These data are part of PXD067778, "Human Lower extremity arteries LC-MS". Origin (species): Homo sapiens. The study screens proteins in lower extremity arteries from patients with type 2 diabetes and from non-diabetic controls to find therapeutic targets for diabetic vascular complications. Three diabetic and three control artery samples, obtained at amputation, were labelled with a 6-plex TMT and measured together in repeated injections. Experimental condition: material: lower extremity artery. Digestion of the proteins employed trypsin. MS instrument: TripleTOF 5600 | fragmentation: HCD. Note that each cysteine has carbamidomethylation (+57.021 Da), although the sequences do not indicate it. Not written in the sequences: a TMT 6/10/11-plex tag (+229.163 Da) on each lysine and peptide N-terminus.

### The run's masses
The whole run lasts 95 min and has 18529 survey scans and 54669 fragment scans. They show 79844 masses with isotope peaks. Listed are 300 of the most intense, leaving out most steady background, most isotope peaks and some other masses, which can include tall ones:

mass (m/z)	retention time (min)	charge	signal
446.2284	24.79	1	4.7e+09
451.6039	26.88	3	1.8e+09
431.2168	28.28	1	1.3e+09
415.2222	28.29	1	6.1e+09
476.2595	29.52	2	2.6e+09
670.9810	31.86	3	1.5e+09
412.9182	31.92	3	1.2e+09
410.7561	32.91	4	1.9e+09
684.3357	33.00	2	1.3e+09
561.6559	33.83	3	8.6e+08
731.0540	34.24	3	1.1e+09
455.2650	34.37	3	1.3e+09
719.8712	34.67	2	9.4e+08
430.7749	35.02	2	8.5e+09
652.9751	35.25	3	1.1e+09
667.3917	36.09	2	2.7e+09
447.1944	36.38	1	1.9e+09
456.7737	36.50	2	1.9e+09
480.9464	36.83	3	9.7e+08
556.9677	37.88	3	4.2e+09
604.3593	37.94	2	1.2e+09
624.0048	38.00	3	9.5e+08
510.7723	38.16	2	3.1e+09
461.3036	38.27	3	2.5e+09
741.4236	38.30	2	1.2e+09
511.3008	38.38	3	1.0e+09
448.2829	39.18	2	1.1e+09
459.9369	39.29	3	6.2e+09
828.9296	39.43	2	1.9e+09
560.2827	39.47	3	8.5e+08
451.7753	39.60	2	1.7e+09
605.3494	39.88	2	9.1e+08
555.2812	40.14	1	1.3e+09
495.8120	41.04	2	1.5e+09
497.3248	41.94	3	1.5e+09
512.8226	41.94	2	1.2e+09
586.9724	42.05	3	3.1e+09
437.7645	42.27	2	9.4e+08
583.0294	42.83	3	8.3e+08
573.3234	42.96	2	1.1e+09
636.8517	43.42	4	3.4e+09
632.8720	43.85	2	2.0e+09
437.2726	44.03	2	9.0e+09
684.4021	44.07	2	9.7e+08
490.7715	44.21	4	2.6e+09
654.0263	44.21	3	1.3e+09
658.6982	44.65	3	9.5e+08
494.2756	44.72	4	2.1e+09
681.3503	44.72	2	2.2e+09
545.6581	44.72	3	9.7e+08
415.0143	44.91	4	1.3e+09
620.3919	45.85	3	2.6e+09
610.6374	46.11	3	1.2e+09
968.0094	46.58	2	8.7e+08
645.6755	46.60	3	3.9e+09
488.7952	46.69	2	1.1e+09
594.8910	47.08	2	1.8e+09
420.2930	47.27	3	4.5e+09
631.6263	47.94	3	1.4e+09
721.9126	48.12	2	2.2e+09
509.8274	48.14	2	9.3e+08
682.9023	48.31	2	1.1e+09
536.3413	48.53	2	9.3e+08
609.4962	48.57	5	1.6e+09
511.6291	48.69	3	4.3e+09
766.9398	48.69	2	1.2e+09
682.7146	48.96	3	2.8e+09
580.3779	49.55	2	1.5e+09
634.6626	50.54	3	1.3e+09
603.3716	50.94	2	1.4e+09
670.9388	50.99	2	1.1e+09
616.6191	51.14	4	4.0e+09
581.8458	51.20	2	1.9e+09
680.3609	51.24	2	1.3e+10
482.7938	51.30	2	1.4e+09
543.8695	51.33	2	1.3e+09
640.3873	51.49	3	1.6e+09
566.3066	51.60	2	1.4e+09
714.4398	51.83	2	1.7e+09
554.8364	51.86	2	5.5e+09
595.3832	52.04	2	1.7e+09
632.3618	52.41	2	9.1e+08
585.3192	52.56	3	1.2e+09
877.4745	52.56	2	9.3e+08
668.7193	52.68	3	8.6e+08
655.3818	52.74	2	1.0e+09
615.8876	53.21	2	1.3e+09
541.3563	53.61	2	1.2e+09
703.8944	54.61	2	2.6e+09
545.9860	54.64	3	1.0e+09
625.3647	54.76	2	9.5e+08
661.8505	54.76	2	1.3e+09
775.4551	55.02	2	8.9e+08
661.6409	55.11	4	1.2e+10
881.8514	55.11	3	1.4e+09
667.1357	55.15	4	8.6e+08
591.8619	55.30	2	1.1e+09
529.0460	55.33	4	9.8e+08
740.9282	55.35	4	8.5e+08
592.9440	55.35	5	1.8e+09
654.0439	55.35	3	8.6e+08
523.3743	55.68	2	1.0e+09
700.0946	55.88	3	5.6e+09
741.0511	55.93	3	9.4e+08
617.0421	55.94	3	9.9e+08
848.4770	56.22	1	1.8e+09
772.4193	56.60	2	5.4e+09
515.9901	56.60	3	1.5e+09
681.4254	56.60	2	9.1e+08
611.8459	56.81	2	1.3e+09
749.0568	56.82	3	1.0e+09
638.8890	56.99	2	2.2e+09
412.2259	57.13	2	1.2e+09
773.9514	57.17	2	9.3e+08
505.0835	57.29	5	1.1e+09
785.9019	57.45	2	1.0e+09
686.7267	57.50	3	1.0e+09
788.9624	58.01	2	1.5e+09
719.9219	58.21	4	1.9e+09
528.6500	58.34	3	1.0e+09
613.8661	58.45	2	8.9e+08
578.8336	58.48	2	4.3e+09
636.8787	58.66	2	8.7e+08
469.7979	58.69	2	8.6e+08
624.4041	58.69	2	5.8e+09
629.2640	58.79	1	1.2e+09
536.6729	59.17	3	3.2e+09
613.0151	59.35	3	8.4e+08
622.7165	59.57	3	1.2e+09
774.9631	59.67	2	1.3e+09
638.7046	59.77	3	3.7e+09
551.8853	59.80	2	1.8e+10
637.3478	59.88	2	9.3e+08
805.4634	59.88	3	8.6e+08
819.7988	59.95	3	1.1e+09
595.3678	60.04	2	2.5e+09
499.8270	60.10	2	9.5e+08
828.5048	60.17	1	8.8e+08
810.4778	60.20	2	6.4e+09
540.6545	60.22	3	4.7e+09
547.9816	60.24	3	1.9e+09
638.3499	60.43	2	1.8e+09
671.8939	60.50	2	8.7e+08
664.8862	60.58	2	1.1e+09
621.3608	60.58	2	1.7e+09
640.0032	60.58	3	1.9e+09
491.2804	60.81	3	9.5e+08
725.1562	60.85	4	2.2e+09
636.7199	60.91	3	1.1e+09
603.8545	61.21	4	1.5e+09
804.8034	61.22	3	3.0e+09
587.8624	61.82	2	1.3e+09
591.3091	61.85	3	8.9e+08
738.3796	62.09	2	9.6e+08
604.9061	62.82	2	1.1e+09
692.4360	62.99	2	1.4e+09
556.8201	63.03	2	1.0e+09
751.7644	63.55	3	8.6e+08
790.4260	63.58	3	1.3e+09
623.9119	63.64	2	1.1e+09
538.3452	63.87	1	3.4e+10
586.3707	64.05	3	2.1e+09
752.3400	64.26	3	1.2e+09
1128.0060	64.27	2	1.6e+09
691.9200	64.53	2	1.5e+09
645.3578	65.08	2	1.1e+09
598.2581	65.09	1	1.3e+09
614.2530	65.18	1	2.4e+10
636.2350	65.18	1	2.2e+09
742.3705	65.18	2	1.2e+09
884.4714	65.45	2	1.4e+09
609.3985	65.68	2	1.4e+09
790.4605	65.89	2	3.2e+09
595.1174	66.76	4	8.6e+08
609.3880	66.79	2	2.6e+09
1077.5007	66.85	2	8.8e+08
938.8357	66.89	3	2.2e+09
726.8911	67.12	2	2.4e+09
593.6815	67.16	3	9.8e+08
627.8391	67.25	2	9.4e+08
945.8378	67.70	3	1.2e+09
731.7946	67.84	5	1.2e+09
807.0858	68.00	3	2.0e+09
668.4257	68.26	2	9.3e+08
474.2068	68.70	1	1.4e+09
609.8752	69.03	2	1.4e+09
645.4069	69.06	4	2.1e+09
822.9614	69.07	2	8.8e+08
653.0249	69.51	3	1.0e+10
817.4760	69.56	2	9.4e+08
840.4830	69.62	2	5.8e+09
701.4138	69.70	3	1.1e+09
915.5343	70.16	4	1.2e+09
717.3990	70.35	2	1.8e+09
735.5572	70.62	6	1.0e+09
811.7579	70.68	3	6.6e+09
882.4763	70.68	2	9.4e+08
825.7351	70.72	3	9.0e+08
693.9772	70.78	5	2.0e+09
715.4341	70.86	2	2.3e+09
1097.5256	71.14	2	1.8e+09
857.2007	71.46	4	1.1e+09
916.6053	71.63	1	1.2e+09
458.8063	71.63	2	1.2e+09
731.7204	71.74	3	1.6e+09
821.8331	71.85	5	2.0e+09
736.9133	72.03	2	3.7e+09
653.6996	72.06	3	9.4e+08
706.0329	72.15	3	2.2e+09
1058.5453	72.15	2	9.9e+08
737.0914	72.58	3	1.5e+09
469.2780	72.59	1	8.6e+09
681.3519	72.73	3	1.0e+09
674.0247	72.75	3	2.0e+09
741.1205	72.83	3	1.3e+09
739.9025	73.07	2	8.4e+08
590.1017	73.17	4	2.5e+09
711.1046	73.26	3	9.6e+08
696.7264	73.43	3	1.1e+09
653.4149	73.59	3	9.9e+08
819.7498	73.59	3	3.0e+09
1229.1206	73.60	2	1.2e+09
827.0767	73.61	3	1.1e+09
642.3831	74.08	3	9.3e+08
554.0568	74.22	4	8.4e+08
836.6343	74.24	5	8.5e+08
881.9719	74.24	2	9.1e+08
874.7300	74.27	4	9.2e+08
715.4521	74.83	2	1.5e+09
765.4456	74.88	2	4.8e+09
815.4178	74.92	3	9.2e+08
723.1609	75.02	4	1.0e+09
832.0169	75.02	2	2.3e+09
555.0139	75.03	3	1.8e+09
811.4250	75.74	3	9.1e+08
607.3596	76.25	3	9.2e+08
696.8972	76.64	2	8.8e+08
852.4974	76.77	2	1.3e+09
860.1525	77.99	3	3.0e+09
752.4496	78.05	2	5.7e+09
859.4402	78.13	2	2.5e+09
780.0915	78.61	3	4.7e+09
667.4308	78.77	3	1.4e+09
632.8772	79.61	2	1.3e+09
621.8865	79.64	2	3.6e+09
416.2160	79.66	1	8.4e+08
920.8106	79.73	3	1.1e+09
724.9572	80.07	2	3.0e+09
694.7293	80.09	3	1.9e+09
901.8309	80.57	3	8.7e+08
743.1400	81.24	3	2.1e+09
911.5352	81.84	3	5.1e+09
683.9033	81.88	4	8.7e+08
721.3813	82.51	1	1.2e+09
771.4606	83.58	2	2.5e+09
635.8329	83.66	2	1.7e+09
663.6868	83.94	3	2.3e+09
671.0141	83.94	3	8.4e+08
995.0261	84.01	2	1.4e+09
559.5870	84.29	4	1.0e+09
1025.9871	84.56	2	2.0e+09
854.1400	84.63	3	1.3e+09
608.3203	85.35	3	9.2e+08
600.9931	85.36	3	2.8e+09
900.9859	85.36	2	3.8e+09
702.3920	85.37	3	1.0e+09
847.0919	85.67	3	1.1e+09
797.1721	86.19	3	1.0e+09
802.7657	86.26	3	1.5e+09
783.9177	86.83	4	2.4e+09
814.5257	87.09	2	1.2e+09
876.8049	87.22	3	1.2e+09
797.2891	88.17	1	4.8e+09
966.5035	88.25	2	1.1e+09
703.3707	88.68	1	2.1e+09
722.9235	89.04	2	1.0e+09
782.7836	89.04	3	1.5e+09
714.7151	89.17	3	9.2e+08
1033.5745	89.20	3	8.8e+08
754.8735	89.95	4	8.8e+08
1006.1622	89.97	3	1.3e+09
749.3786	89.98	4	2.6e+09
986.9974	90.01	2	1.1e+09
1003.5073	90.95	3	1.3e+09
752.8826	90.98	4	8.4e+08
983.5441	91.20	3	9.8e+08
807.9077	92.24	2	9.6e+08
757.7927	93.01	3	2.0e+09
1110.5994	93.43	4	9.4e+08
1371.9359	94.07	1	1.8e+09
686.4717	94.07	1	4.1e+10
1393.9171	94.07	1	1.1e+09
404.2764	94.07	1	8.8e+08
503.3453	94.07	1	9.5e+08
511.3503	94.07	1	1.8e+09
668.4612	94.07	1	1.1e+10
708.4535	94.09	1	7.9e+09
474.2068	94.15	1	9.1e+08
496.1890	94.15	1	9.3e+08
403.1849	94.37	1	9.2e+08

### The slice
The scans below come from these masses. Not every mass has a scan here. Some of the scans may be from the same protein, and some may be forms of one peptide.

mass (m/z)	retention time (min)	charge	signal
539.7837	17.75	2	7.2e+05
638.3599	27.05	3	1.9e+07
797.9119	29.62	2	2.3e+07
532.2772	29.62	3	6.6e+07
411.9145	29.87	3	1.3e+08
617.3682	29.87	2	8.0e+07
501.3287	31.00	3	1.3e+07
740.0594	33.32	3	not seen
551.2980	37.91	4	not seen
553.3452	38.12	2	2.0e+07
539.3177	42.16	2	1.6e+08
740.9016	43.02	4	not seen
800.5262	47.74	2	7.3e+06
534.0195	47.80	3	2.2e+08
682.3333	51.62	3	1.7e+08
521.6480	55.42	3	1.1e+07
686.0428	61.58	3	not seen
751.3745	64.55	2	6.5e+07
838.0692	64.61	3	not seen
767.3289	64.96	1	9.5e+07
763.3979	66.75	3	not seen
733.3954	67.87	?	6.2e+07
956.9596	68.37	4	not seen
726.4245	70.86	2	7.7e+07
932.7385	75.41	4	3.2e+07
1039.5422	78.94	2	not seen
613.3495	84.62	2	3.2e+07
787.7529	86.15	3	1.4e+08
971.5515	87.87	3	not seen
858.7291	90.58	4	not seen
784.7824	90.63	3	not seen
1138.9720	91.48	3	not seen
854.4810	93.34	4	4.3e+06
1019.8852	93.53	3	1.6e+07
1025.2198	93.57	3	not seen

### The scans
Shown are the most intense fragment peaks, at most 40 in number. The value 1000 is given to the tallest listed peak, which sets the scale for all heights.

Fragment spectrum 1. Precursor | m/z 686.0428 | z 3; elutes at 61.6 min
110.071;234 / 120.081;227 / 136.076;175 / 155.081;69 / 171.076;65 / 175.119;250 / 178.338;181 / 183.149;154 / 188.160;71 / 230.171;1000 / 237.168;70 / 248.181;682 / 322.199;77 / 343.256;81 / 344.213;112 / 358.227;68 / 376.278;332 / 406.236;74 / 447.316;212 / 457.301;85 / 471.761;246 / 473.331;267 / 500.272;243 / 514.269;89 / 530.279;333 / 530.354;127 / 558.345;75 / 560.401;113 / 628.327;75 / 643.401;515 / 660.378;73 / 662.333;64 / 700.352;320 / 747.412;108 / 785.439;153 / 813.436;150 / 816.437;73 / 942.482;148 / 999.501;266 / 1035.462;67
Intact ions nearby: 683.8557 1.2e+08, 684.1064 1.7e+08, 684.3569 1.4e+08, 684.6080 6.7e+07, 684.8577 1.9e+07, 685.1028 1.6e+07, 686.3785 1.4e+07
Assignment: QGDP[+15.9949]GIEGPIGFP[+15.9949]GPK 0.75
Source protein: Collagen alpha-2(VI) chain (COL6A2, P12110), if the peptide is right
Explained peaks: 120.081 is F immonium | 230.171 is intact tag | 237.168 is y2^2 | 322.199 is y4^2 | 358.227 is b1 | 376.278 is y1 | 473.331 is y2 | 530.279 is b3 | 530.354 is y3 | 643.401 is y4 | 700.352 is b5 | 785.439 is a6 | 813.436 is b6 | 942.482 is b7 | 999.501 is b8

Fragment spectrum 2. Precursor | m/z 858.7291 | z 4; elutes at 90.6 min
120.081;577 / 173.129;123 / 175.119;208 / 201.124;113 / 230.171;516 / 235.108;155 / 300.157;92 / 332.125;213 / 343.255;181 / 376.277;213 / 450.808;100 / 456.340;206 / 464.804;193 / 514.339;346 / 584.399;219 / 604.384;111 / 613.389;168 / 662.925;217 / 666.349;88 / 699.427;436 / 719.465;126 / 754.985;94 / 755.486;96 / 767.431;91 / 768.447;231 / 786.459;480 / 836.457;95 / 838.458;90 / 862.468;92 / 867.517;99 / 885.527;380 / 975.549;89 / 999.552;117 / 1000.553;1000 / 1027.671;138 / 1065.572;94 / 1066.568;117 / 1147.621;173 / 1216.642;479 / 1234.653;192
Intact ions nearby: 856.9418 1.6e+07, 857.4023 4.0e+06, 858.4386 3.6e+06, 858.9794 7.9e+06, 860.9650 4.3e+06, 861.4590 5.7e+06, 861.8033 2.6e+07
Assignment: KQNVVPTVLALGSDVDM[+15.9949]DVLTTLSLGDR picked at isotope +1 0.90
Source protein: Collagen alpha-2(VI) chain (COL6A2, P12110)
Explained peaks: 175.119 is y1 | 230.171 is intact tag | 464.804 is b4^2 | 514.339 is b5^2 | 604.384 is b7-H2O^2 | 613.389 is b7^2 | 662.925 is b8^2 | 719.465 is b9^2 | 754.985 is b10^2 | 755.486 is b10^2 iso1 | 862.468 is y8 | 975.549 is y9 | 1027.671 is b5

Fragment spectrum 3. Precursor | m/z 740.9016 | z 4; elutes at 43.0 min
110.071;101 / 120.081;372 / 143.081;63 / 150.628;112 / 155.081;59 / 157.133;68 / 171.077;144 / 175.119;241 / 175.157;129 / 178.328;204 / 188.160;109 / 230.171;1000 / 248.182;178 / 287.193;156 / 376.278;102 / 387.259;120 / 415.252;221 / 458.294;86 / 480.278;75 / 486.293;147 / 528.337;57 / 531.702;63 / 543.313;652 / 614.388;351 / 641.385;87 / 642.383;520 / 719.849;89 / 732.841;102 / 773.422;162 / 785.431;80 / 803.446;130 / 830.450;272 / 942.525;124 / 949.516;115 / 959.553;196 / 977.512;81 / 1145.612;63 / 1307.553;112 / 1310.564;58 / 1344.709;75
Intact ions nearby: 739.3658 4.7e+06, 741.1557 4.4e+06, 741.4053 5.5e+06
Assignment: not identified

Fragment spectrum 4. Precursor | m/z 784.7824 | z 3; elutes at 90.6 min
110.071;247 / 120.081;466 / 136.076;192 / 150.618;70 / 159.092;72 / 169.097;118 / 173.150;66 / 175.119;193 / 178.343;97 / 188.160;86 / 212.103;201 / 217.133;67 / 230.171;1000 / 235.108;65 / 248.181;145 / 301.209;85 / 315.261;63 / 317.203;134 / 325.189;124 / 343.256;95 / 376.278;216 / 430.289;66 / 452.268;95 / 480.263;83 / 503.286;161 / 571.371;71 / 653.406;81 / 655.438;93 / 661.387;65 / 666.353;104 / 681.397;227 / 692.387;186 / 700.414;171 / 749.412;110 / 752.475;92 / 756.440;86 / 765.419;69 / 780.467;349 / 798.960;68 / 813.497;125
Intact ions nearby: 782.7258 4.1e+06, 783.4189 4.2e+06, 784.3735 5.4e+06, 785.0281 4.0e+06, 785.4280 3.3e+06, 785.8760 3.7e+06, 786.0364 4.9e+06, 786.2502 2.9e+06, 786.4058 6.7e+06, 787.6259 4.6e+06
Assignment: SIFDFSALKELLSGPNR 0.90
Source protein: Phosphoglucomutase-1 (PGM1, P36871)
Explained peaks: 120.081 is F immonium | 175.119 is y1 | 230.171 is intact tag | 317.203 is b1 | 430.289 is b2 | 692.387 is b4 | 756.440 is y7 | 798.960 is b10^2

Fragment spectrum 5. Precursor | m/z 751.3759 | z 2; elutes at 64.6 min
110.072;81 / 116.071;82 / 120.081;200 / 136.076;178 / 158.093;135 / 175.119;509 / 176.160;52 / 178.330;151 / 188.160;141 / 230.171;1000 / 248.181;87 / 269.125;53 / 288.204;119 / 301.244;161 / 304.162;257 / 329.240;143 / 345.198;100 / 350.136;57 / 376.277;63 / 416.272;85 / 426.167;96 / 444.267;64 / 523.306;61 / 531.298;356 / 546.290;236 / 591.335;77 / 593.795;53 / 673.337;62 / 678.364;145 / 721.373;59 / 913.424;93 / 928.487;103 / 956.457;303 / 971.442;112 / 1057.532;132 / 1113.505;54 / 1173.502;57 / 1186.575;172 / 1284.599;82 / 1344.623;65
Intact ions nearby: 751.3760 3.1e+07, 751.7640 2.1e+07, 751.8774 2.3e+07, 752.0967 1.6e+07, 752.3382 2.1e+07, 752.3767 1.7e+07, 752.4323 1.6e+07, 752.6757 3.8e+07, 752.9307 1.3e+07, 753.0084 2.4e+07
Assignment: VSDFYDIEER 0.99
Source protein: Myosin light chain kinase, smooth muscle (MYLK, Q15746)
Explained peaks: 120.081 is F immonium | 136.076 is Y immonium | 158.093 is y1-NH3 | 175.119 is y1 | 230.171 is intact tag | 301.244 is a1 | 304.162 is y2 | 329.240 is b1 | 350.136 is internal SDF | 416.272 is b2 | 426.167 is internal DFY | 531.298 is b3 | 546.290 is y4 | 678.364 is b4 | 956.457 is b6 | 971.442 is y7 | 1173.502 is y9

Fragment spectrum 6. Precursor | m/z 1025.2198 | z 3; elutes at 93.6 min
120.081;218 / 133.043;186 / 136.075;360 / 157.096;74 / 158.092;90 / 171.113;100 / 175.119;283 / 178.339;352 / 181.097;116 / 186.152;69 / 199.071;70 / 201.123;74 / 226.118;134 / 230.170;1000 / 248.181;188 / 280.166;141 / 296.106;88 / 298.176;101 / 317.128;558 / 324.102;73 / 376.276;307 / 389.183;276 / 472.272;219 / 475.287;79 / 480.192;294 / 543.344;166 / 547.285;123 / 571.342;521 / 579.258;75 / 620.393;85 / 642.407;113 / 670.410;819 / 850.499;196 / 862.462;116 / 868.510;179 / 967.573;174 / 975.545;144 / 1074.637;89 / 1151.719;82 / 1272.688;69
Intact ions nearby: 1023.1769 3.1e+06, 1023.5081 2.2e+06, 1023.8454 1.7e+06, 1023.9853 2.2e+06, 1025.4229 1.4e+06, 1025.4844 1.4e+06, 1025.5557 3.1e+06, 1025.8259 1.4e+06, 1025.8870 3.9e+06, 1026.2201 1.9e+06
Assignment: QNVVPTVLALGSDVDM[+15.9949]DVLTTLSLGDR 0.90
Source protein: Collagen alpha-2(VI) chain (COL6A2, P12110)
Explained peaks: 158.092 is y1-NH3 | 175.119 is y1 | 230.170 is intact tag | 280.166 is internal VPT-H2O | 298.176 is internal VPT | 472.272 is b2 | 543.344 is a3 | 547.285 is y5 | 571.342 is b3 | 670.410 is b4 | 850.499 is b6-H2O | 862.462 is y8 | 868.510 is b6 | 967.573 is b7 | 975.545 is y9 | 1272.688 is y12-CH4SO

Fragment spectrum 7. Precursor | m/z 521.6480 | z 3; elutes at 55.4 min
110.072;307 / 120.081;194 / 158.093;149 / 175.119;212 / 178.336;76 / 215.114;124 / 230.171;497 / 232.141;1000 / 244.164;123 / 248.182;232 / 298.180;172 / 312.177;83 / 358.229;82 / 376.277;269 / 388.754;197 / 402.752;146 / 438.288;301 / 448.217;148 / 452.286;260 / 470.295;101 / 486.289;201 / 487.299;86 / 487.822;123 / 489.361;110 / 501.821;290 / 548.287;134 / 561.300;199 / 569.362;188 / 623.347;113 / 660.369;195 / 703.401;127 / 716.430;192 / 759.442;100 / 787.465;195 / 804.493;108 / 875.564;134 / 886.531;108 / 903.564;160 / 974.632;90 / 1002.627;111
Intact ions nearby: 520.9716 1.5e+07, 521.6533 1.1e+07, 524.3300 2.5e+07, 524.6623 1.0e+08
Assignment: TRVFAVVITDGR 0.99
Source protein: Collagen alpha-2(VI) chain (COL6A2, P12110)
Explained peaks: 120.081 is F immonium | 158.093 is y1-NH3 | 175.119 is y1 | 215.114 is y2-NH3 | 230.171 is intact tag | 232.141 is y2 | 244.164 is b2^2 | 358.229 is b4-H2O^2 | 402.752 is b5^2 | 448.217 is y4 | 452.286 is b6^2 | 470.295 is b2-NH3 | 501.821 is b7^2 | 561.300 is y5 | 569.362 is b3-NH3 | 660.369 is y6 | 716.430 is b4-NH3 | 759.442 is y7 | 787.465 is b5-NH3 | 804.493 is b5 | 875.564 is a6 | 886.531 is b6-NH3 | 903.564 is b6 | 974.632 is a7 | 1002.627 is b7

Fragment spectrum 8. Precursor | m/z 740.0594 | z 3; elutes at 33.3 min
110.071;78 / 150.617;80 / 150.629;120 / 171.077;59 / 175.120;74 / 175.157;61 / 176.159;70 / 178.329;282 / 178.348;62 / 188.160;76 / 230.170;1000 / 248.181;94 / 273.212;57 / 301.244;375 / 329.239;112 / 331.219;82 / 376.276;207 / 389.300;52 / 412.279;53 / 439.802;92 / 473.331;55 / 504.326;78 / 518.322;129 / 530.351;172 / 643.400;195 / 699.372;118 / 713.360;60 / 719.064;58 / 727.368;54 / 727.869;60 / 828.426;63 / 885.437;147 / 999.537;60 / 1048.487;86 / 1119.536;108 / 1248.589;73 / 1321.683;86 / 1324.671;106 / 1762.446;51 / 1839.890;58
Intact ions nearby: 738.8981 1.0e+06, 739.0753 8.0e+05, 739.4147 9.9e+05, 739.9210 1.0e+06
Assignment: VM[+15.9949]KHEAYGECYK 0.99
Source protein: Collagen alpha-2(VI) chain (COL6A2, P12110)
Explained peaks: 110.071 is H immonium | 230.170 is intact tag | 301.244 is a1 | 329.239 is b1 | 376.276 is y1 | 412.279 is b2-CH4SO | 699.372 is y3 | 885.437 is y5 | 1119.536 is y7 | 1248.589 is y8

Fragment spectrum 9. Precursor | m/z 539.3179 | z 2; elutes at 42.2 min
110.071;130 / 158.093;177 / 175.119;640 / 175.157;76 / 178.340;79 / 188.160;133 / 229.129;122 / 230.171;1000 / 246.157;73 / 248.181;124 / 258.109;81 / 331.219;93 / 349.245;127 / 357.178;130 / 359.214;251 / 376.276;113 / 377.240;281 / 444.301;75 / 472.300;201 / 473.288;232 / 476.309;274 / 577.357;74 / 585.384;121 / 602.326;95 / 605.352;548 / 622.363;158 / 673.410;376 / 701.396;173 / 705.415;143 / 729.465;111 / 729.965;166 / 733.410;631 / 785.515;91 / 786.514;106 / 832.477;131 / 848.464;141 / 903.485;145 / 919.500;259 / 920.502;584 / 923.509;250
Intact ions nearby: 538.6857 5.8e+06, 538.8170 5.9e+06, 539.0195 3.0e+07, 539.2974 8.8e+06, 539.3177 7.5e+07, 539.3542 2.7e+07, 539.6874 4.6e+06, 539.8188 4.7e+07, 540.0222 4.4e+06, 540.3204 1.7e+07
Assignment: FVEQVAR 0.99
Source protein: Collagen alpha-2(VI) chain (COL6A2, P12110)
Explained peaks: 158.093 is y1-NH3 | 175.119 is y1 | 229.129 is y2-NH3 | 230.171 is intact tag | 246.157 is y2 | 258.109 is internal EQ | 349.245 is a1 | 357.178 is internal VEQ | 377.240 is b1 | 473.288 is y4 | 476.309 is b2 | 577.357 is a3 | 602.326 is y5 | 605.352 is b3 | 701.396 is y6 | 705.415 is a4 | 733.410 is b4 | 832.477 is b5

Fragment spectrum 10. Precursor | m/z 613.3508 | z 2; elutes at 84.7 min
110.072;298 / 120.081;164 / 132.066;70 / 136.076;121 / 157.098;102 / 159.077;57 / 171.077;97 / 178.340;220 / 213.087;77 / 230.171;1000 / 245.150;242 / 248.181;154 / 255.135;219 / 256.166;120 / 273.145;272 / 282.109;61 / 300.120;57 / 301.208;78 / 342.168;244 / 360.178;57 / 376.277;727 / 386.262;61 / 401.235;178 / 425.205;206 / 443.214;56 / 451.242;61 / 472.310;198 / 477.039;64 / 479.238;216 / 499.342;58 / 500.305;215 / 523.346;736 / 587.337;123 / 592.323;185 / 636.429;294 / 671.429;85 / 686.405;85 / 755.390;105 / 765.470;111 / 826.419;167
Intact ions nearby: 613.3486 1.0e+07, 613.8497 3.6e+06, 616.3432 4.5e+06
Assignment: unidentified

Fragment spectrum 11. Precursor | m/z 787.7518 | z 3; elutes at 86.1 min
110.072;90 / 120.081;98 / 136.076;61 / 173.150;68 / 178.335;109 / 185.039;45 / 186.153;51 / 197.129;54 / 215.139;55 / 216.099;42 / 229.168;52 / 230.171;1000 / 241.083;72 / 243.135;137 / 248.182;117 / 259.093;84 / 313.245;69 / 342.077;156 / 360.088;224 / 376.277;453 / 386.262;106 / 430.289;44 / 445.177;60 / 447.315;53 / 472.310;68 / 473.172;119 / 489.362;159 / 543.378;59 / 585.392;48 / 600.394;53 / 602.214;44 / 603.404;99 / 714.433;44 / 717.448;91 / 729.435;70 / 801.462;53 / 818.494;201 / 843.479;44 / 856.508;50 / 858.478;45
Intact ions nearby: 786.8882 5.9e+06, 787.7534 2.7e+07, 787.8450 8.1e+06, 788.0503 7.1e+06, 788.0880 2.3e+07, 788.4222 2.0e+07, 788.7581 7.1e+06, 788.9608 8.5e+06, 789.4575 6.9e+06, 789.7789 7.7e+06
Assignment: unassigned

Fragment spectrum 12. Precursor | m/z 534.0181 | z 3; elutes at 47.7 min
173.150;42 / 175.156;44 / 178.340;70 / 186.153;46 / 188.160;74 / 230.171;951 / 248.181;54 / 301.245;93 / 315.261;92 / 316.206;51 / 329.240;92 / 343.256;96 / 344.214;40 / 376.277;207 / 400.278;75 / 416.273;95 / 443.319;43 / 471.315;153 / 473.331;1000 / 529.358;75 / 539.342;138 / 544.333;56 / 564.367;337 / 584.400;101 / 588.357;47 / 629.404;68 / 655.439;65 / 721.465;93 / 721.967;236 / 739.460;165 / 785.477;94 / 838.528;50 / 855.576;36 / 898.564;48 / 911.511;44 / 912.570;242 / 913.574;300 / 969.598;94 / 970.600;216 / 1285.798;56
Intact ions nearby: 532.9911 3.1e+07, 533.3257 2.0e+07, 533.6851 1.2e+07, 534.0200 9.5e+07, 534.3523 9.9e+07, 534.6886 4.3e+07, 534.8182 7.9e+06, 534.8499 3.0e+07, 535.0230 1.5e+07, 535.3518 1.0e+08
Assignment: LGAIAKDPK 0.99
Source protein: Collagen alpha-2(VI) chain (COL6A2, P12110)
Explained peaks: 230.171 is intact tag | 315.261 is a1 | 343.256 is b1 | 376.277 is y1 | 400.278 is b2 | 443.319 is a3 | 471.315 is b3 | 473.331 is y2 | 544.333 is internal AKD | 564.367 is b7^2 | 584.400 is b4 | 588.357 is y3 | 629.404 is y8^2 | 655.439 is b5

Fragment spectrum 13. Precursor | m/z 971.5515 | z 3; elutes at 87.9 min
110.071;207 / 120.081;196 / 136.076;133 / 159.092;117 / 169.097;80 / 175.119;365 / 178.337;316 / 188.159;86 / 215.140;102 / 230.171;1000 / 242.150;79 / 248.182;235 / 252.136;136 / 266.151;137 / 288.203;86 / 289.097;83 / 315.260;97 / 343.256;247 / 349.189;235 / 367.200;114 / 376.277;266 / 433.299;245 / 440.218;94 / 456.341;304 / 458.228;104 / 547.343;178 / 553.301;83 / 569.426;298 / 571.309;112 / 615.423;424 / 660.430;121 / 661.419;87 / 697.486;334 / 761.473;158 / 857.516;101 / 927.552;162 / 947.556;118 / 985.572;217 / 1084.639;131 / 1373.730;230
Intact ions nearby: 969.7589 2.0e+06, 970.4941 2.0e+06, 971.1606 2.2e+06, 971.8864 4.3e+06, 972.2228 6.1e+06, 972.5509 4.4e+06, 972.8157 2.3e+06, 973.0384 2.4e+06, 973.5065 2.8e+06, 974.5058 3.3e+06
Assignment: LLLQCQVSSDPPATIIWTLNGK 0.99
Source protein: Myosin light chain kinase, smooth muscle (MYLK, Q15746)
Explained peaks: 159.092 is W immonium | 169.097 is internal PA | 215.140 is internal TI | 230.171 is intact tag | 242.150 is internal LQ | 266.151 is internal PPA | 289.097 is internal QC | 315.260 is a1 | 343.256 is b1 | 367.200 is internal PPAT | 376.277 is y1 | 433.299 is y2 | 456.341 is b2 | 547.343 is y3 | 569.426 is b3 | 660.430 is y4 | 697.486 is b4 | 761.473 is y5 | 857.516 is b5 | 947.556 is y6 | 985.572 is b6 | 1084.639 is b7 | 1373.730 is b10

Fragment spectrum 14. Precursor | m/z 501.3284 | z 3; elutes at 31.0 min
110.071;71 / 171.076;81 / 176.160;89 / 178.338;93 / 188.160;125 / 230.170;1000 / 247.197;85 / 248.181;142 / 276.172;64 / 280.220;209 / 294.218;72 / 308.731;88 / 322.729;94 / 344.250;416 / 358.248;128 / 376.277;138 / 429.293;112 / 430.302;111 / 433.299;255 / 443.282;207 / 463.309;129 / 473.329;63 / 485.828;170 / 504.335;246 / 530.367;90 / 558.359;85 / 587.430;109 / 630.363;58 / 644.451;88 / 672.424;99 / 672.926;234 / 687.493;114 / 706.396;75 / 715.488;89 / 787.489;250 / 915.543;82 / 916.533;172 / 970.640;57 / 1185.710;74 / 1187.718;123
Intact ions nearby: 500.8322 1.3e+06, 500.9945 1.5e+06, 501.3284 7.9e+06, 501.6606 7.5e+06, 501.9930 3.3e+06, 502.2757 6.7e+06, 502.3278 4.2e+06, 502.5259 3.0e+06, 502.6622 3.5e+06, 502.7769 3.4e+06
Assignment: KGAP[+15.9949]GLAGK 0.70
Source protein: Collagen alpha-2(VI) chain (COL6A2, P12110), if the peptide is right
Explained peaks: 230.170 is intact tag | 294.218 is b1^2 | 322.729 is b2^2 | 358.248 is b3^2 | 376.277 is y1 | 433.299 is y2 | 443.282 is b5^2 | 504.335 is y3 | 587.430 is b1 | 644.451 is b2 | 687.493 is a3 | 715.488 is b3 | 787.489 is y6 | 915.543 is y8

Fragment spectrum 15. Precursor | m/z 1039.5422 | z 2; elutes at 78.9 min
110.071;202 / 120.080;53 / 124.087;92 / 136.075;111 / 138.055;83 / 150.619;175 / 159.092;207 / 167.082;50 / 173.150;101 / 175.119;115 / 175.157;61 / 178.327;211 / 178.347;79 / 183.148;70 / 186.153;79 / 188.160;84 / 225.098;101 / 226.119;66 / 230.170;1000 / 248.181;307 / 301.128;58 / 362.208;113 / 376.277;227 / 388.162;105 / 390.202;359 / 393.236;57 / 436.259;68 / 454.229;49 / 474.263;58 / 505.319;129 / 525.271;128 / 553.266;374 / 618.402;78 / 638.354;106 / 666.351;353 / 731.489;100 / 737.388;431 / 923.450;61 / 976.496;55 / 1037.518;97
Assignment: no confident match

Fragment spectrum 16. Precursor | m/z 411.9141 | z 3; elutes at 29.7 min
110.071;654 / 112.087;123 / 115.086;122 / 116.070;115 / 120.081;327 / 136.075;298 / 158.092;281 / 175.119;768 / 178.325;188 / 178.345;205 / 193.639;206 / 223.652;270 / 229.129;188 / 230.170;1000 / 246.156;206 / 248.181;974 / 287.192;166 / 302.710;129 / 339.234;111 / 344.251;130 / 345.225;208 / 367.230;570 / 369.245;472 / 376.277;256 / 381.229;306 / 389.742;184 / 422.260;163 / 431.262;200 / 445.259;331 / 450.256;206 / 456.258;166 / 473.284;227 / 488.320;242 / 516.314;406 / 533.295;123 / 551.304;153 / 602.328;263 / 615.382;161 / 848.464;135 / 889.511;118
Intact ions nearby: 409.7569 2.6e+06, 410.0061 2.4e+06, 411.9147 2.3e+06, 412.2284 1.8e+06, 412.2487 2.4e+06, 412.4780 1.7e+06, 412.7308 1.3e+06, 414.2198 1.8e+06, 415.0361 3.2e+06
Compared with scan 9, this peptide measures about 156.10 Da heavier. The peaks in common include that scan's y1, y2, y4 and y5. Moved by the same mass: scan 9's b4 to 889.511 (b5 here).
Assignment: RFVEQVAR 0.99
Source protein: Collagen alpha-2(VI) chain (COL6A2, P12110)
Explained peaks: 112.087 is R-NH3 immonium | 120.081 is F immonium | 158.092 is y1-NH3 | 175.119 is y1 | 193.639 is b1^2 | 229.129 is y2-NH3 | 230.170 is intact tag | 246.156 is y2 | 345.225 is y3 | 381.229 is b4^2 | 445.259 is b5^2 | 456.258 is y4-NH3 | 473.284 is y4 | 516.314 is b2-NH3 | 602.328 is y5 | 615.382 is b3-NH3 | 848.464 is y7 | 889.511 is b5

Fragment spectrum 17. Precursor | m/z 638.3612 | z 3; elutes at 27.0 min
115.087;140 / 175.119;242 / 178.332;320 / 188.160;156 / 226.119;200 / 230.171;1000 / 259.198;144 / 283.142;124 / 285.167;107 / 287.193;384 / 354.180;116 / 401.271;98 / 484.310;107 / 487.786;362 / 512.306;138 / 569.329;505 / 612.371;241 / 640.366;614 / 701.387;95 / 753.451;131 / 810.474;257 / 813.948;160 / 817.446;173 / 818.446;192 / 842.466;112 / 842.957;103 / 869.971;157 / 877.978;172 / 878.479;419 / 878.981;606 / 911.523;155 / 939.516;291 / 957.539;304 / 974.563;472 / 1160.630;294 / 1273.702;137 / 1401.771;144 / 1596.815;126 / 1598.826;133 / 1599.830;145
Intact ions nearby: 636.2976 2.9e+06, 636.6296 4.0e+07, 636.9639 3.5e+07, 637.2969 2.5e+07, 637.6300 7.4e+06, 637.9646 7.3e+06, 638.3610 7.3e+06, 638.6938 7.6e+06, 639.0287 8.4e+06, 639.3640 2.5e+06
Assignment: GPQGALGEP[+15.9949]GKQGSR 0.70
Source protein: Collagen alpha-2(VI) chain (COL6A2, P12110), if the peptide is right
Explained peaks: 175.119 is y1 | 226.119 is internal PQ | 230.171 is intact tag | 259.198 is a1 | 283.142 is internal PQG | 287.193 is b1 | 354.180 is internal PQGA | 484.310 is a3 | 487.786 is y7^2 | 512.306 is b3 | 569.329 is b4 | 612.371 is a5 | 640.366 is b5 | 701.387 is y12^2 | 753.451 is b6 | 810.474 is b7 | 813.948 is y14^2 | 911.523 is a8 | 939.516 is b8 | 957.539 is y7-NH3 | 974.563 is y7 | 1160.630 is y9 | 1273.702 is y10 | 1401.771 is y12

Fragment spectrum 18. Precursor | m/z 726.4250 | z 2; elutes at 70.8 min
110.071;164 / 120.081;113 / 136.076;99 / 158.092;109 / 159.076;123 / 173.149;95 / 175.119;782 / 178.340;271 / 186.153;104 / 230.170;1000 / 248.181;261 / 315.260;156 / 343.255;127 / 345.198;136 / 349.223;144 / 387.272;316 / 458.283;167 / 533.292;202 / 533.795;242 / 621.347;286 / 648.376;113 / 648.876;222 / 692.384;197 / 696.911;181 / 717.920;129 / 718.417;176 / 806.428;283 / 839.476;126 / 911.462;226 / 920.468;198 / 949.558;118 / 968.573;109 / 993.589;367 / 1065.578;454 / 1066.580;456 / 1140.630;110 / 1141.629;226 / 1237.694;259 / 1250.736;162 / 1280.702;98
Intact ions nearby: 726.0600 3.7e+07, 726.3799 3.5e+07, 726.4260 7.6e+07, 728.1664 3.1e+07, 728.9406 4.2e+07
Assignment: unidentified

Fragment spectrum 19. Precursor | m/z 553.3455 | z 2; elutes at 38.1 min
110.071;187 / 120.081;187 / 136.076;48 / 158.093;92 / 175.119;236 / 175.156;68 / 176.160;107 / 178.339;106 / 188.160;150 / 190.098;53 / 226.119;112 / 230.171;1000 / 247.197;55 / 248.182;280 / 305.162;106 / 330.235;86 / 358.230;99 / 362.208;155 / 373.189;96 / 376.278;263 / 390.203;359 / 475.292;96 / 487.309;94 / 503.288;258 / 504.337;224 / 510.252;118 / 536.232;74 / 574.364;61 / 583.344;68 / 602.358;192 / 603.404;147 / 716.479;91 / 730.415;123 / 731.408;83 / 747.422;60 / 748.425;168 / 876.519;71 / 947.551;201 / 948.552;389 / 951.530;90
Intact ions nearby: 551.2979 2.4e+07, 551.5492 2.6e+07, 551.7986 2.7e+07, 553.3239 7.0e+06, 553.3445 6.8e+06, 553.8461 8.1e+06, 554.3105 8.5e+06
Assignment: MAAVAGK 0.70
Source protein: Isoform 2 of Ceroid-lipofuscinosis neuronal protein 6 (CLN6, Q9NWW5-2), if the peptide is right
Explained peaks: 230.171 is intact tag | 376.278 is y1 | 475.292 is a3 | 487.309 is y3-NH3 | 503.288 is b3 | 504.337 is y3 | 574.364 is a4 | 602.358 is b4 | 603.404 is y4 | 730.415 is b6

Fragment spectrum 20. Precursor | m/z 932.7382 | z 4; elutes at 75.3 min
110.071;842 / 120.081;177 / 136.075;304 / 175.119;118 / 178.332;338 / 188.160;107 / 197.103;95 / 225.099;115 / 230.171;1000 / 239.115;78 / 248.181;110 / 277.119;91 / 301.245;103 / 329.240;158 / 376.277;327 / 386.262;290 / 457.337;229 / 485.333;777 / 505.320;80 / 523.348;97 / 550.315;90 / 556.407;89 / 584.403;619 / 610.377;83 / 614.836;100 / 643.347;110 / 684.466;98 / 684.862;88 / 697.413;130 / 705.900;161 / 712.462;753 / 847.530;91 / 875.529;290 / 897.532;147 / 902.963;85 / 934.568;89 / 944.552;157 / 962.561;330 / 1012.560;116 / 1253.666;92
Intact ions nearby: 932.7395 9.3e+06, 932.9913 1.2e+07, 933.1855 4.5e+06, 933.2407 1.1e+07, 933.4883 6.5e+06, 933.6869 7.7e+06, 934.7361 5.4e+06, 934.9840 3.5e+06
Assignment: VGVVQYSHEGTFEAIQLDDERIDSLSSFK 0.99
Source protein: Collagen alpha-2(VI) chain (COL6A2, P12110)
Explained peaks: 110.071 is H immonium | 120.081 is F immonium | 136.075 is Y immonium | 197.103 is internal SH-CO | 225.099 is internal SH | 230.171 is intact tag | 277.119 is internal FE | 301.245 is a1 | 329.240 is b1 | 376.277 is y1 | 386.262 is b2 | 457.337 is a3 | 485.333 is b3 | 523.348 is y2 | 550.315 is b8^2 | 556.407 is a4 | 584.403 is b4 | 610.377 is y3 | 614.836 is b9^2 | 643.347 is b10^2 | 684.466 is a5 | 684.862 is b11-H2O^2 | 697.413 is y4 | 705.900 is y10^2 | 712.462 is b5 | 847.530 is a6 | 875.529 is b6 | 897.532 is y6 | 934.568 is a7 | 944.552 is b7-H2O | 962.561 is b7 | 1012.560 is y7

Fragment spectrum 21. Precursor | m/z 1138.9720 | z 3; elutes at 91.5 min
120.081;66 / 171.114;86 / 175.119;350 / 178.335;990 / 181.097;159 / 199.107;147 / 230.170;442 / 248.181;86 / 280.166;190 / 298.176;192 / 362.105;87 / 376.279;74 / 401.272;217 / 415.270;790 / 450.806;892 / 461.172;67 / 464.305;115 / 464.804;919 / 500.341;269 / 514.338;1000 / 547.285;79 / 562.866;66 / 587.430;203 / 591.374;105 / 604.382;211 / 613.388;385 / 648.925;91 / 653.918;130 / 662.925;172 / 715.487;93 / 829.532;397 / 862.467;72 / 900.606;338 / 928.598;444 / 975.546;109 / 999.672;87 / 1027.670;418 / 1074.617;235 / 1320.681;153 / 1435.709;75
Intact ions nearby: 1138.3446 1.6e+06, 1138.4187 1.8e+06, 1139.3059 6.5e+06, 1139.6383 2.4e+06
Against scan 6, the neutral mass is about 341.26 Da heavier. The peaks in common include that scan's y1, y5, y8 and y9.
Assignment: KQNVVPTVLALGSDVDMDVLTTLSLGDR 0.99
Source protein: Collagen alpha-2(VI) chain (COL6A2, P12110)
Explained peaks: 171.114 is internal LG | 175.119 is y1 | 181.097 is internal PT-H2O | 199.107 is internal PT | 230.170 is intact tag | 280.166 is internal VPT-H2O | 298.176 is internal VPT | 362.105 is internal DMD | 415.270 is b3^2 | 461.172 is internal DVDM | 464.804 is b4^2 | 514.338 is b5^2 | 547.285 is y5 | 562.866 is b6^2 | 587.430 is b1 | 604.382 is b7-H2O^2 | 613.388 is b7^2 | 653.918 is b8-H2O^2 | 662.925 is b8^2 | 715.487 is b2 | 829.532 is b3 | 862.467 is y8 | 900.606 is a4 | 928.598 is b4 | 975.546 is y9 | 999.672 is a5 | 1027.670 is b5 | 1074.617 is y10 | 1320.681 is y12 | 1435.709 is y13

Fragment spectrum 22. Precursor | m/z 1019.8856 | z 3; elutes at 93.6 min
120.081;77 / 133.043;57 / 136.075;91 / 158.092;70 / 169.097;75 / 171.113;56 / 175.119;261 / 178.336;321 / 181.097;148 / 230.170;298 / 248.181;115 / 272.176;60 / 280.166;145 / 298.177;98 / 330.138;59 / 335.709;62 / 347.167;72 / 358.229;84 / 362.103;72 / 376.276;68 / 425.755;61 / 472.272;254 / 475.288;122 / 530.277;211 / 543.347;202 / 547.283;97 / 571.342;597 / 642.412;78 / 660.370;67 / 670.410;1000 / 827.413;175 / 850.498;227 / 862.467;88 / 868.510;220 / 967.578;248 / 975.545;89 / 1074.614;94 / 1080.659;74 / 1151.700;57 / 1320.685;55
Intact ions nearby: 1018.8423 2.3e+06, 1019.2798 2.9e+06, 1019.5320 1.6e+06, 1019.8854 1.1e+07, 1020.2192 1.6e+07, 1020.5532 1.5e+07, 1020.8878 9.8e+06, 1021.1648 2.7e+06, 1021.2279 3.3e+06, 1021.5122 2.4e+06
Relative to scan 6, this peptide measures about 16.00 Da lighter. The peaks in common include that scan's b3, b4, b6, b7, y1, y5, y8 and y9.
Assignment: QNVVPTVLALGSDVDMDVLTTLSLGDR 0.99
Source protein: Collagen alpha-2(VI) chain (COL6A2, P12110)
Explained peaks: 158.092 is y1-NH3 | 171.113 is internal LG | 175.119 is y1 | 230.170 is intact tag | 280.166 is internal VPT-H2O | 298.177 is internal VPT | 330.138 is y3-NH3 | 347.167 is y3 | 358.229 is b1 | 362.103 is internal DMD | 472.272 is b2 | 543.347 is a3 | 547.283 is y5 | 571.342 is b3 | 642.412 is a4 | 660.370 is y6 | 670.410 is b4 | 850.498 is b6-H2O | 862.467 is y8 | 868.510 is b6 | 967.578 is b7 | 975.545 is y9 | 1074.614 is y10 | 1080.659 is b8 | 1151.700 is b9 | 1320.685 is y12

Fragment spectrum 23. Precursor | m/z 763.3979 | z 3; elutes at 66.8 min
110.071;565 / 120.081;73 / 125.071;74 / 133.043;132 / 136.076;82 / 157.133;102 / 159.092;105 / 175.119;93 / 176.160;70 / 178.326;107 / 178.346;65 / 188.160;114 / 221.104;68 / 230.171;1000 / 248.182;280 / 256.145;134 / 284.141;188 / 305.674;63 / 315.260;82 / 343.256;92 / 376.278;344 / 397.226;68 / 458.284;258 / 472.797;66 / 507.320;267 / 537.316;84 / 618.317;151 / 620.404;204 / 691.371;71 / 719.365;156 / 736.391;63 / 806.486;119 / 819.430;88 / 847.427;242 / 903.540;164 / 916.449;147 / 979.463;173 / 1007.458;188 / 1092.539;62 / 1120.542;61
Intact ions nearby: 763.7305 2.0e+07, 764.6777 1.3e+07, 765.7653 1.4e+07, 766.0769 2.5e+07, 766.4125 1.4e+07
Assignment: LDCTQCLQHPWLMK 0.99
Source protein: Myosin light chain kinase, smooth muscle (MYLK, Q15746)
Explained peaks: 110.071 is H immonium | 133.043 is C(cam) immonium | 159.092 is W immonium | 230.171 is intact tag | 256.145 is internal PW-CO | 284.141 is internal PW | 315.260 is a1 | 343.256 is b1 | 376.278 is y1 | 397.226 is internal PWL | 458.284 is b2 | 507.320 is y2 | 618.317 is b3 | 620.404 is y3 | 691.371 is a4 | 719.365 is b4 | 806.486 is y4 | 819.430 is a5 | 847.427 is b5 | 903.540 is y5 | 979.463 is a6 | 1007.458 is b6 | 1092.539 is a7 | 1120.542 is b7

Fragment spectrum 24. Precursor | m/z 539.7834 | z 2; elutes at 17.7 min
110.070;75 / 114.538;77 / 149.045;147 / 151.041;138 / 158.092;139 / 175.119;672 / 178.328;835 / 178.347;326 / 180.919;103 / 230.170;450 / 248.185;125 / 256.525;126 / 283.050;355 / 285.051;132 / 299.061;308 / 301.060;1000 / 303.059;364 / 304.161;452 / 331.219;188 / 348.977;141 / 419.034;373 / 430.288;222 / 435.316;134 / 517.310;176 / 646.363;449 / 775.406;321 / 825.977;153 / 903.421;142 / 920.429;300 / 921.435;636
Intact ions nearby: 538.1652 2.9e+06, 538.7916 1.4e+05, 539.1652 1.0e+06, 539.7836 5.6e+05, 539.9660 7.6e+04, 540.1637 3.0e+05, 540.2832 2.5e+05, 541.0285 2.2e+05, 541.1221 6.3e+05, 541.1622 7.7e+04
Assignment: TVSEEER 0.99
Source protein: Myosin light chain kinase, smooth muscle (MYLK, Q15746)
Explained peaks: 158.092 is y1-NH3 | 175.119 is y1 | 230.170 is intact tag | 304.161 is y2 | 331.219 is b1 | 430.288 is b2 | 646.363 is b4 | 775.406 is b5

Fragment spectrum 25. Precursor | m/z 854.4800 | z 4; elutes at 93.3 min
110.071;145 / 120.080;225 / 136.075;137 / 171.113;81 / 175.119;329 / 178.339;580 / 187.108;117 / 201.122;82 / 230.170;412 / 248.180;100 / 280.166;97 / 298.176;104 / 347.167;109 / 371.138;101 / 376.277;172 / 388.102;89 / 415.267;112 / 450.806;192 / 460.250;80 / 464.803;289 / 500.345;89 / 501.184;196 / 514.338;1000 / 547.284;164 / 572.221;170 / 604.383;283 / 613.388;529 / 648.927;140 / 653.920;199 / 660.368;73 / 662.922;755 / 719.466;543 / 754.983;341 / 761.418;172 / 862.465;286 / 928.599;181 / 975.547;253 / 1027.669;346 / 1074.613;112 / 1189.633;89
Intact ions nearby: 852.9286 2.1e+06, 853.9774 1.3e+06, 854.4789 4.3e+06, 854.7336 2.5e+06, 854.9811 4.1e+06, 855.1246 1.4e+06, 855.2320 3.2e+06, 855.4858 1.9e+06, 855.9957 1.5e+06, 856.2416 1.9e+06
Same neutral mass as scan 21, in a different charge state, but 2 min later. Recurring here: that scan's b5^2, b7^2, b8^2, y1, y5, y8, y9 and y10.
Assignment: KQNVVPTVLALGSDVDMDVLTTLSLGDR 0.99
Source protein: Collagen alpha-2(VI) chain (COL6A2, P12110)
Explained peaks: 171.113 is internal LG | 175.119 is y1 | 201.122 is internal TV | 230.170 is intact tag | 280.166 is internal VPT-H2O | 298.176 is internal VPT | 347.167 is y3 | 415.267 is b3^2 | 460.250 is y4 | 464.803 is b4^2 | 514.338 is b5^2 | 547.284 is y5 | 604.383 is b7-H2O^2 | 613.388 is b7^2 | 653.920 is b8-H2O^2 | 660.368 is y6 | 662.922 is b8^2 | 719.466 is b9^2 | 754.983 is b10^2 | 761.418 is y7 | 862.465 is y8 | 928.599 is b4 | 975.547 is y9 | 1027.669 is b5 | 1074.613 is y10 | 1189.633 is y11

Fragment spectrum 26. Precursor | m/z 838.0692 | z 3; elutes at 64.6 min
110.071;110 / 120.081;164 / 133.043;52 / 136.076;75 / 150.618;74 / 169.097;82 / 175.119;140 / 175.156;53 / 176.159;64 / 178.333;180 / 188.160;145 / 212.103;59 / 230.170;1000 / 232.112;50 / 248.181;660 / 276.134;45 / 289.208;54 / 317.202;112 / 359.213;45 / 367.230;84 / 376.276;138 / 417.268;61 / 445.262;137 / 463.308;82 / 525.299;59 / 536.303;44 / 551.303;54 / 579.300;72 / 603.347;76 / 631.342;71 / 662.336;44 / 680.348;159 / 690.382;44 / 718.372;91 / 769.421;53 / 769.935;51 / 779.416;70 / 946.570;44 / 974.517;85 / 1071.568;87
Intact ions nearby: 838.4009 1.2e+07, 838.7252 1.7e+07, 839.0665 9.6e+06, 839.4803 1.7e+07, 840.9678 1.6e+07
Assignment: EGYTVCVDCQPPAMNSVSLR 0.90
Source protein: Somatomedin-B and thrombospondin type-1 domain-containing protein (SBSPON, Q8IVN8)
Explained peaks: 133.043 is C(cam) immonium | 136.076 is Y immonium | 175.119 is y1 | 230.170 is intact tag | 359.213 is b1 | 551.303 is a3 | 579.300 is b3 | 662.336 is b4-H2O | 680.348 is b4 | 779.416 is b5 | 974.517 is y9 | 1071.568 is y10

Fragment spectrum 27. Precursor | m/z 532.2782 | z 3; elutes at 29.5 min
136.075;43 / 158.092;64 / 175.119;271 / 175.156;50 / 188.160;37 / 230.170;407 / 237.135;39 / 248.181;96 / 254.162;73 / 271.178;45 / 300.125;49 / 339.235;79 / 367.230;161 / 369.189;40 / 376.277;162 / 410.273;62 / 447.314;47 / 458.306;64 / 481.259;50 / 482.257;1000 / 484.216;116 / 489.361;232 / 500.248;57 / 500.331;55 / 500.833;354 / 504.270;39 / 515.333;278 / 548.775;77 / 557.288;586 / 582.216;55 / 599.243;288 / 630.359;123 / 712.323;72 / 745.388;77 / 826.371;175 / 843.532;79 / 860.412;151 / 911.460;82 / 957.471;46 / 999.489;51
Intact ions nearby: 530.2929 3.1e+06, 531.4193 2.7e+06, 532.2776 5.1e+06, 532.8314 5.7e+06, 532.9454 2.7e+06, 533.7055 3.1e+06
Assignment: HDPRDDDLNLR 0.99
Source protein: Collagen alpha-2(VI) chain (COL6A2, P12110)
Explained peaks: 158.092 is y1-NH3 | 175.119 is y1 | 230.170 is intact tag | 254.162 is internal PR | 271.178 is y2-NH3 | 339.235 is a1 | 367.230 is b1 | 369.189 is internal DPR | 482.257 is b2 | 484.216 is internal DPRD | 500.248 is y8-NH3^2 | 515.333 is y4 | 548.775 is y9-NH3^2 | 557.288 is y9^2 | 599.243 is internal PRDDD | 630.359 is y5 | 745.388 is y6 | 860.412 is y7 | 999.489 is y8-NH3

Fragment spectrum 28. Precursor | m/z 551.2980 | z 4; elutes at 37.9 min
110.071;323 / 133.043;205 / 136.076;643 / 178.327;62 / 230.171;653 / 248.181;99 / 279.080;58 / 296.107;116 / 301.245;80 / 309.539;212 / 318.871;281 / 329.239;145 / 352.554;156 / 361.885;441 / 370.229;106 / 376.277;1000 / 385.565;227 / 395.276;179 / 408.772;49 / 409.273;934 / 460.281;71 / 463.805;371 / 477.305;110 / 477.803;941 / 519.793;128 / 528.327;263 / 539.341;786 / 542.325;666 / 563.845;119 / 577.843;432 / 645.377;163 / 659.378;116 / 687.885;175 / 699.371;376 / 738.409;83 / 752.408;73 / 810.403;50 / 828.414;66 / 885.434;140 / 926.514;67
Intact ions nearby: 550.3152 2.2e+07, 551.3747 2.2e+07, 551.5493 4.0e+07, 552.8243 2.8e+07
Compared with scan 8, this peptide measures about 15.99 Da lighter. The peaks in common include that scan's b1, y1, y3 and y5.
Assignment: VMKHEAYGECYK 0.99
Source protein: Collagen alpha-2(VI) chain (COL6A2, P12110)
Explained peaks: 110.071 is H immonium | 133.043 is C(cam) immonium | 136.076 is Y immonium | 230.171 is intact tag | 301.245 is a1 | 318.871 is b4^3 | 329.239 is b1 | 361.885 is b5^3 | 376.277 is y1 | 385.565 is b6^3 | 409.273 is b3^2 | 460.281 is b2 | 477.803 is b4^2 | 539.341 is y2 | 542.325 is b5^2 | 577.843 is b6^2 | 659.378 is b7^2 | 687.885 is b8^2 | 699.371 is y3 | 752.408 is b9^2 | 810.403 is y4-H2O | 828.414 is y4 | 885.434 is y5

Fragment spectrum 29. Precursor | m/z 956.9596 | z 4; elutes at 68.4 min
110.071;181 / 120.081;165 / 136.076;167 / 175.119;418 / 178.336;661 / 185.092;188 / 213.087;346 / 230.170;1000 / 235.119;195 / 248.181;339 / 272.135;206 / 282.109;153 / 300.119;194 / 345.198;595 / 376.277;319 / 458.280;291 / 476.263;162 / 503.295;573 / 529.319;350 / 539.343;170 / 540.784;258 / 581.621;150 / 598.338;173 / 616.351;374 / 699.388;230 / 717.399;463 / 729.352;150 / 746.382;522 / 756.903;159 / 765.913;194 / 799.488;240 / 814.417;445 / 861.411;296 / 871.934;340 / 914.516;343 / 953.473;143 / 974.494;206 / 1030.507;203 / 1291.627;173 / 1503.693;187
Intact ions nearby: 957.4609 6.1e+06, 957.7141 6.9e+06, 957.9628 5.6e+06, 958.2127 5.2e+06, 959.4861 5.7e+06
Assignment: DIASTPHELYRN[+0.9840]DYATMLPDSTEIDQDTINR 0.95
Source protein: Collagen alpha-2(VI) chain (COL6A2, P12110)
Explained peaks: 110.071 is H immonium | 136.076 is Y immonium | 175.119 is y1 | 185.092 is internal PD-CO | 213.087 is internal PD | 230.170 is intact tag | 235.119 is internal PH | 272.135 is y2-NH3 | 282.109 is internal PDS-H2O | 300.119 is internal PDS | 345.198 is b1 | 458.280 is b2 | 476.263 is b7^2 | 503.295 is y4 | 529.319 is b3 | 540.784 is b8^2 | 581.621 is b13^3 | 598.338 is b4-H2O | 616.351 is b4 | 699.388 is b5-H2O | 717.399 is b5 | 729.352 is y6-NH3 | 746.382 is y6 | 756.903 is b11^2 | 814.417 is b12^2 | 861.411 is y7 | 871.934 is b13^2 | 953.473 is b14^2 | 974.494 is y8 | 1030.507 is b16-H2O^2 | 1291.627 is y11 | 1503.693 is y13

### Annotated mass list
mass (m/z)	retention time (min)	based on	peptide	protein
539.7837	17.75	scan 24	TVSEEER	MYLK
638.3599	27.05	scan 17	GPQGALGEP[+15.9949]GKQGSR (uncertain)	COL6A2, if the peptide is right
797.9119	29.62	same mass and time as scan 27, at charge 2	HDPRDDDLNLR	COL6A2
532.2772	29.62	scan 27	HDPRDDDLNLR	COL6A2
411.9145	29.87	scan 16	RFVEQVAR	COL6A2
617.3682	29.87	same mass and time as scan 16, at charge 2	RFVEQVAR	COL6A2
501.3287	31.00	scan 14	KGAP[+15.9949]GLAGK (uncertain)	COL6A2, if the peptide is right
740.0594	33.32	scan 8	VM[+15.9949]KHEAYGECYK	COL6A2
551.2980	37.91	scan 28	VMKHEAYGECYK	COL6A2
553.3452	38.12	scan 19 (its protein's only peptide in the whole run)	MAAVAGK (uncertain)	CLN6, if the peptide is right (rests on one peptide)
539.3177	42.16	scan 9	FVEQVAR	COL6A2
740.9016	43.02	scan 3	unknown	-
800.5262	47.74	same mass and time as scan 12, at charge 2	LGAIAKDPK	COL6A2
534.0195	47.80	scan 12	LGAIAKDPK	COL6A2
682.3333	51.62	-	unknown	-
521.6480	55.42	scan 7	TRVFAVVITDGR	COL6A2
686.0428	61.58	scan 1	QGDP[+15.9949]GIEGPIGFP[+15.9949]GPK (uncertain)	COL6A2, if the peptide is right
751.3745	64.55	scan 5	VSDFYDIEER	MYLK
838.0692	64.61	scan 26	EGYTVCVDCQPPAMNSVSLR	SBSPON
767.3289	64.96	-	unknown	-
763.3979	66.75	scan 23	LDCTQCLQHPWLMK	MYLK
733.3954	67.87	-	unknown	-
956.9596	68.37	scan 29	DIASTPHELYRN[+0.9840]DYATMLPDSTEIDQDTINR	COL6A2
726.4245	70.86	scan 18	unknown	-
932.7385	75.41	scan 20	VGVVQYSHEGTFEAIQLDDERIDSLSSFK	COL6A2
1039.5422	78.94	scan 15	unknown	-
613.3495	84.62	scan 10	unknown	-
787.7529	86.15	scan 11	unknown	-
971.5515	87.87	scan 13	LLLQCQVSSDPPATIIWTLNGK	MYLK
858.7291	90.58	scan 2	KQNVVPTVLALGSDVDM[+15.9949]DVLTTLSLGDR picked at isotope +1	COL6A2
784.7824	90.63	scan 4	SIFDFSALKELLSGPNR	PGM1
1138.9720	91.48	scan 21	KQNVVPTVLALGSDVDMDVLTTLSLGDR	COL6A2
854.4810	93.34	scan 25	KQNVVPTVLALGSDVDMDVLTTLSLGDR	COL6A2
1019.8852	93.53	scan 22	QNVVPTVLALGSDVDMDVLTTLSLGDR	COL6A2
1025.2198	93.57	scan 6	QNVVPTVLALGSDVDM[+15.9949]DVLTTLSLGDR	COL6A2

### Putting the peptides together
- Scans 2, 6, 7, 8, 9, 12, 16, 20, 21, 22, 25, 27, 28 and 29: 10 peptides of Collagen alpha-2(VI) chain (COL6A2, P12110). These scans cover residues 203-233, 237-248, 645-653, 660-688, 723-745, 854-861 and 966-993 of its 1019 residues. Scans 1, 14 and 17 may belong here too.
- Scans 5, 13, 23 and 24: 4 peptides of Myosin light chain kinase, smooth muscle (MYLK, Q15746). These scans cover residues 937-943, 1115-1136, 1460-1469 and 1708-1721 of its 1914 residues.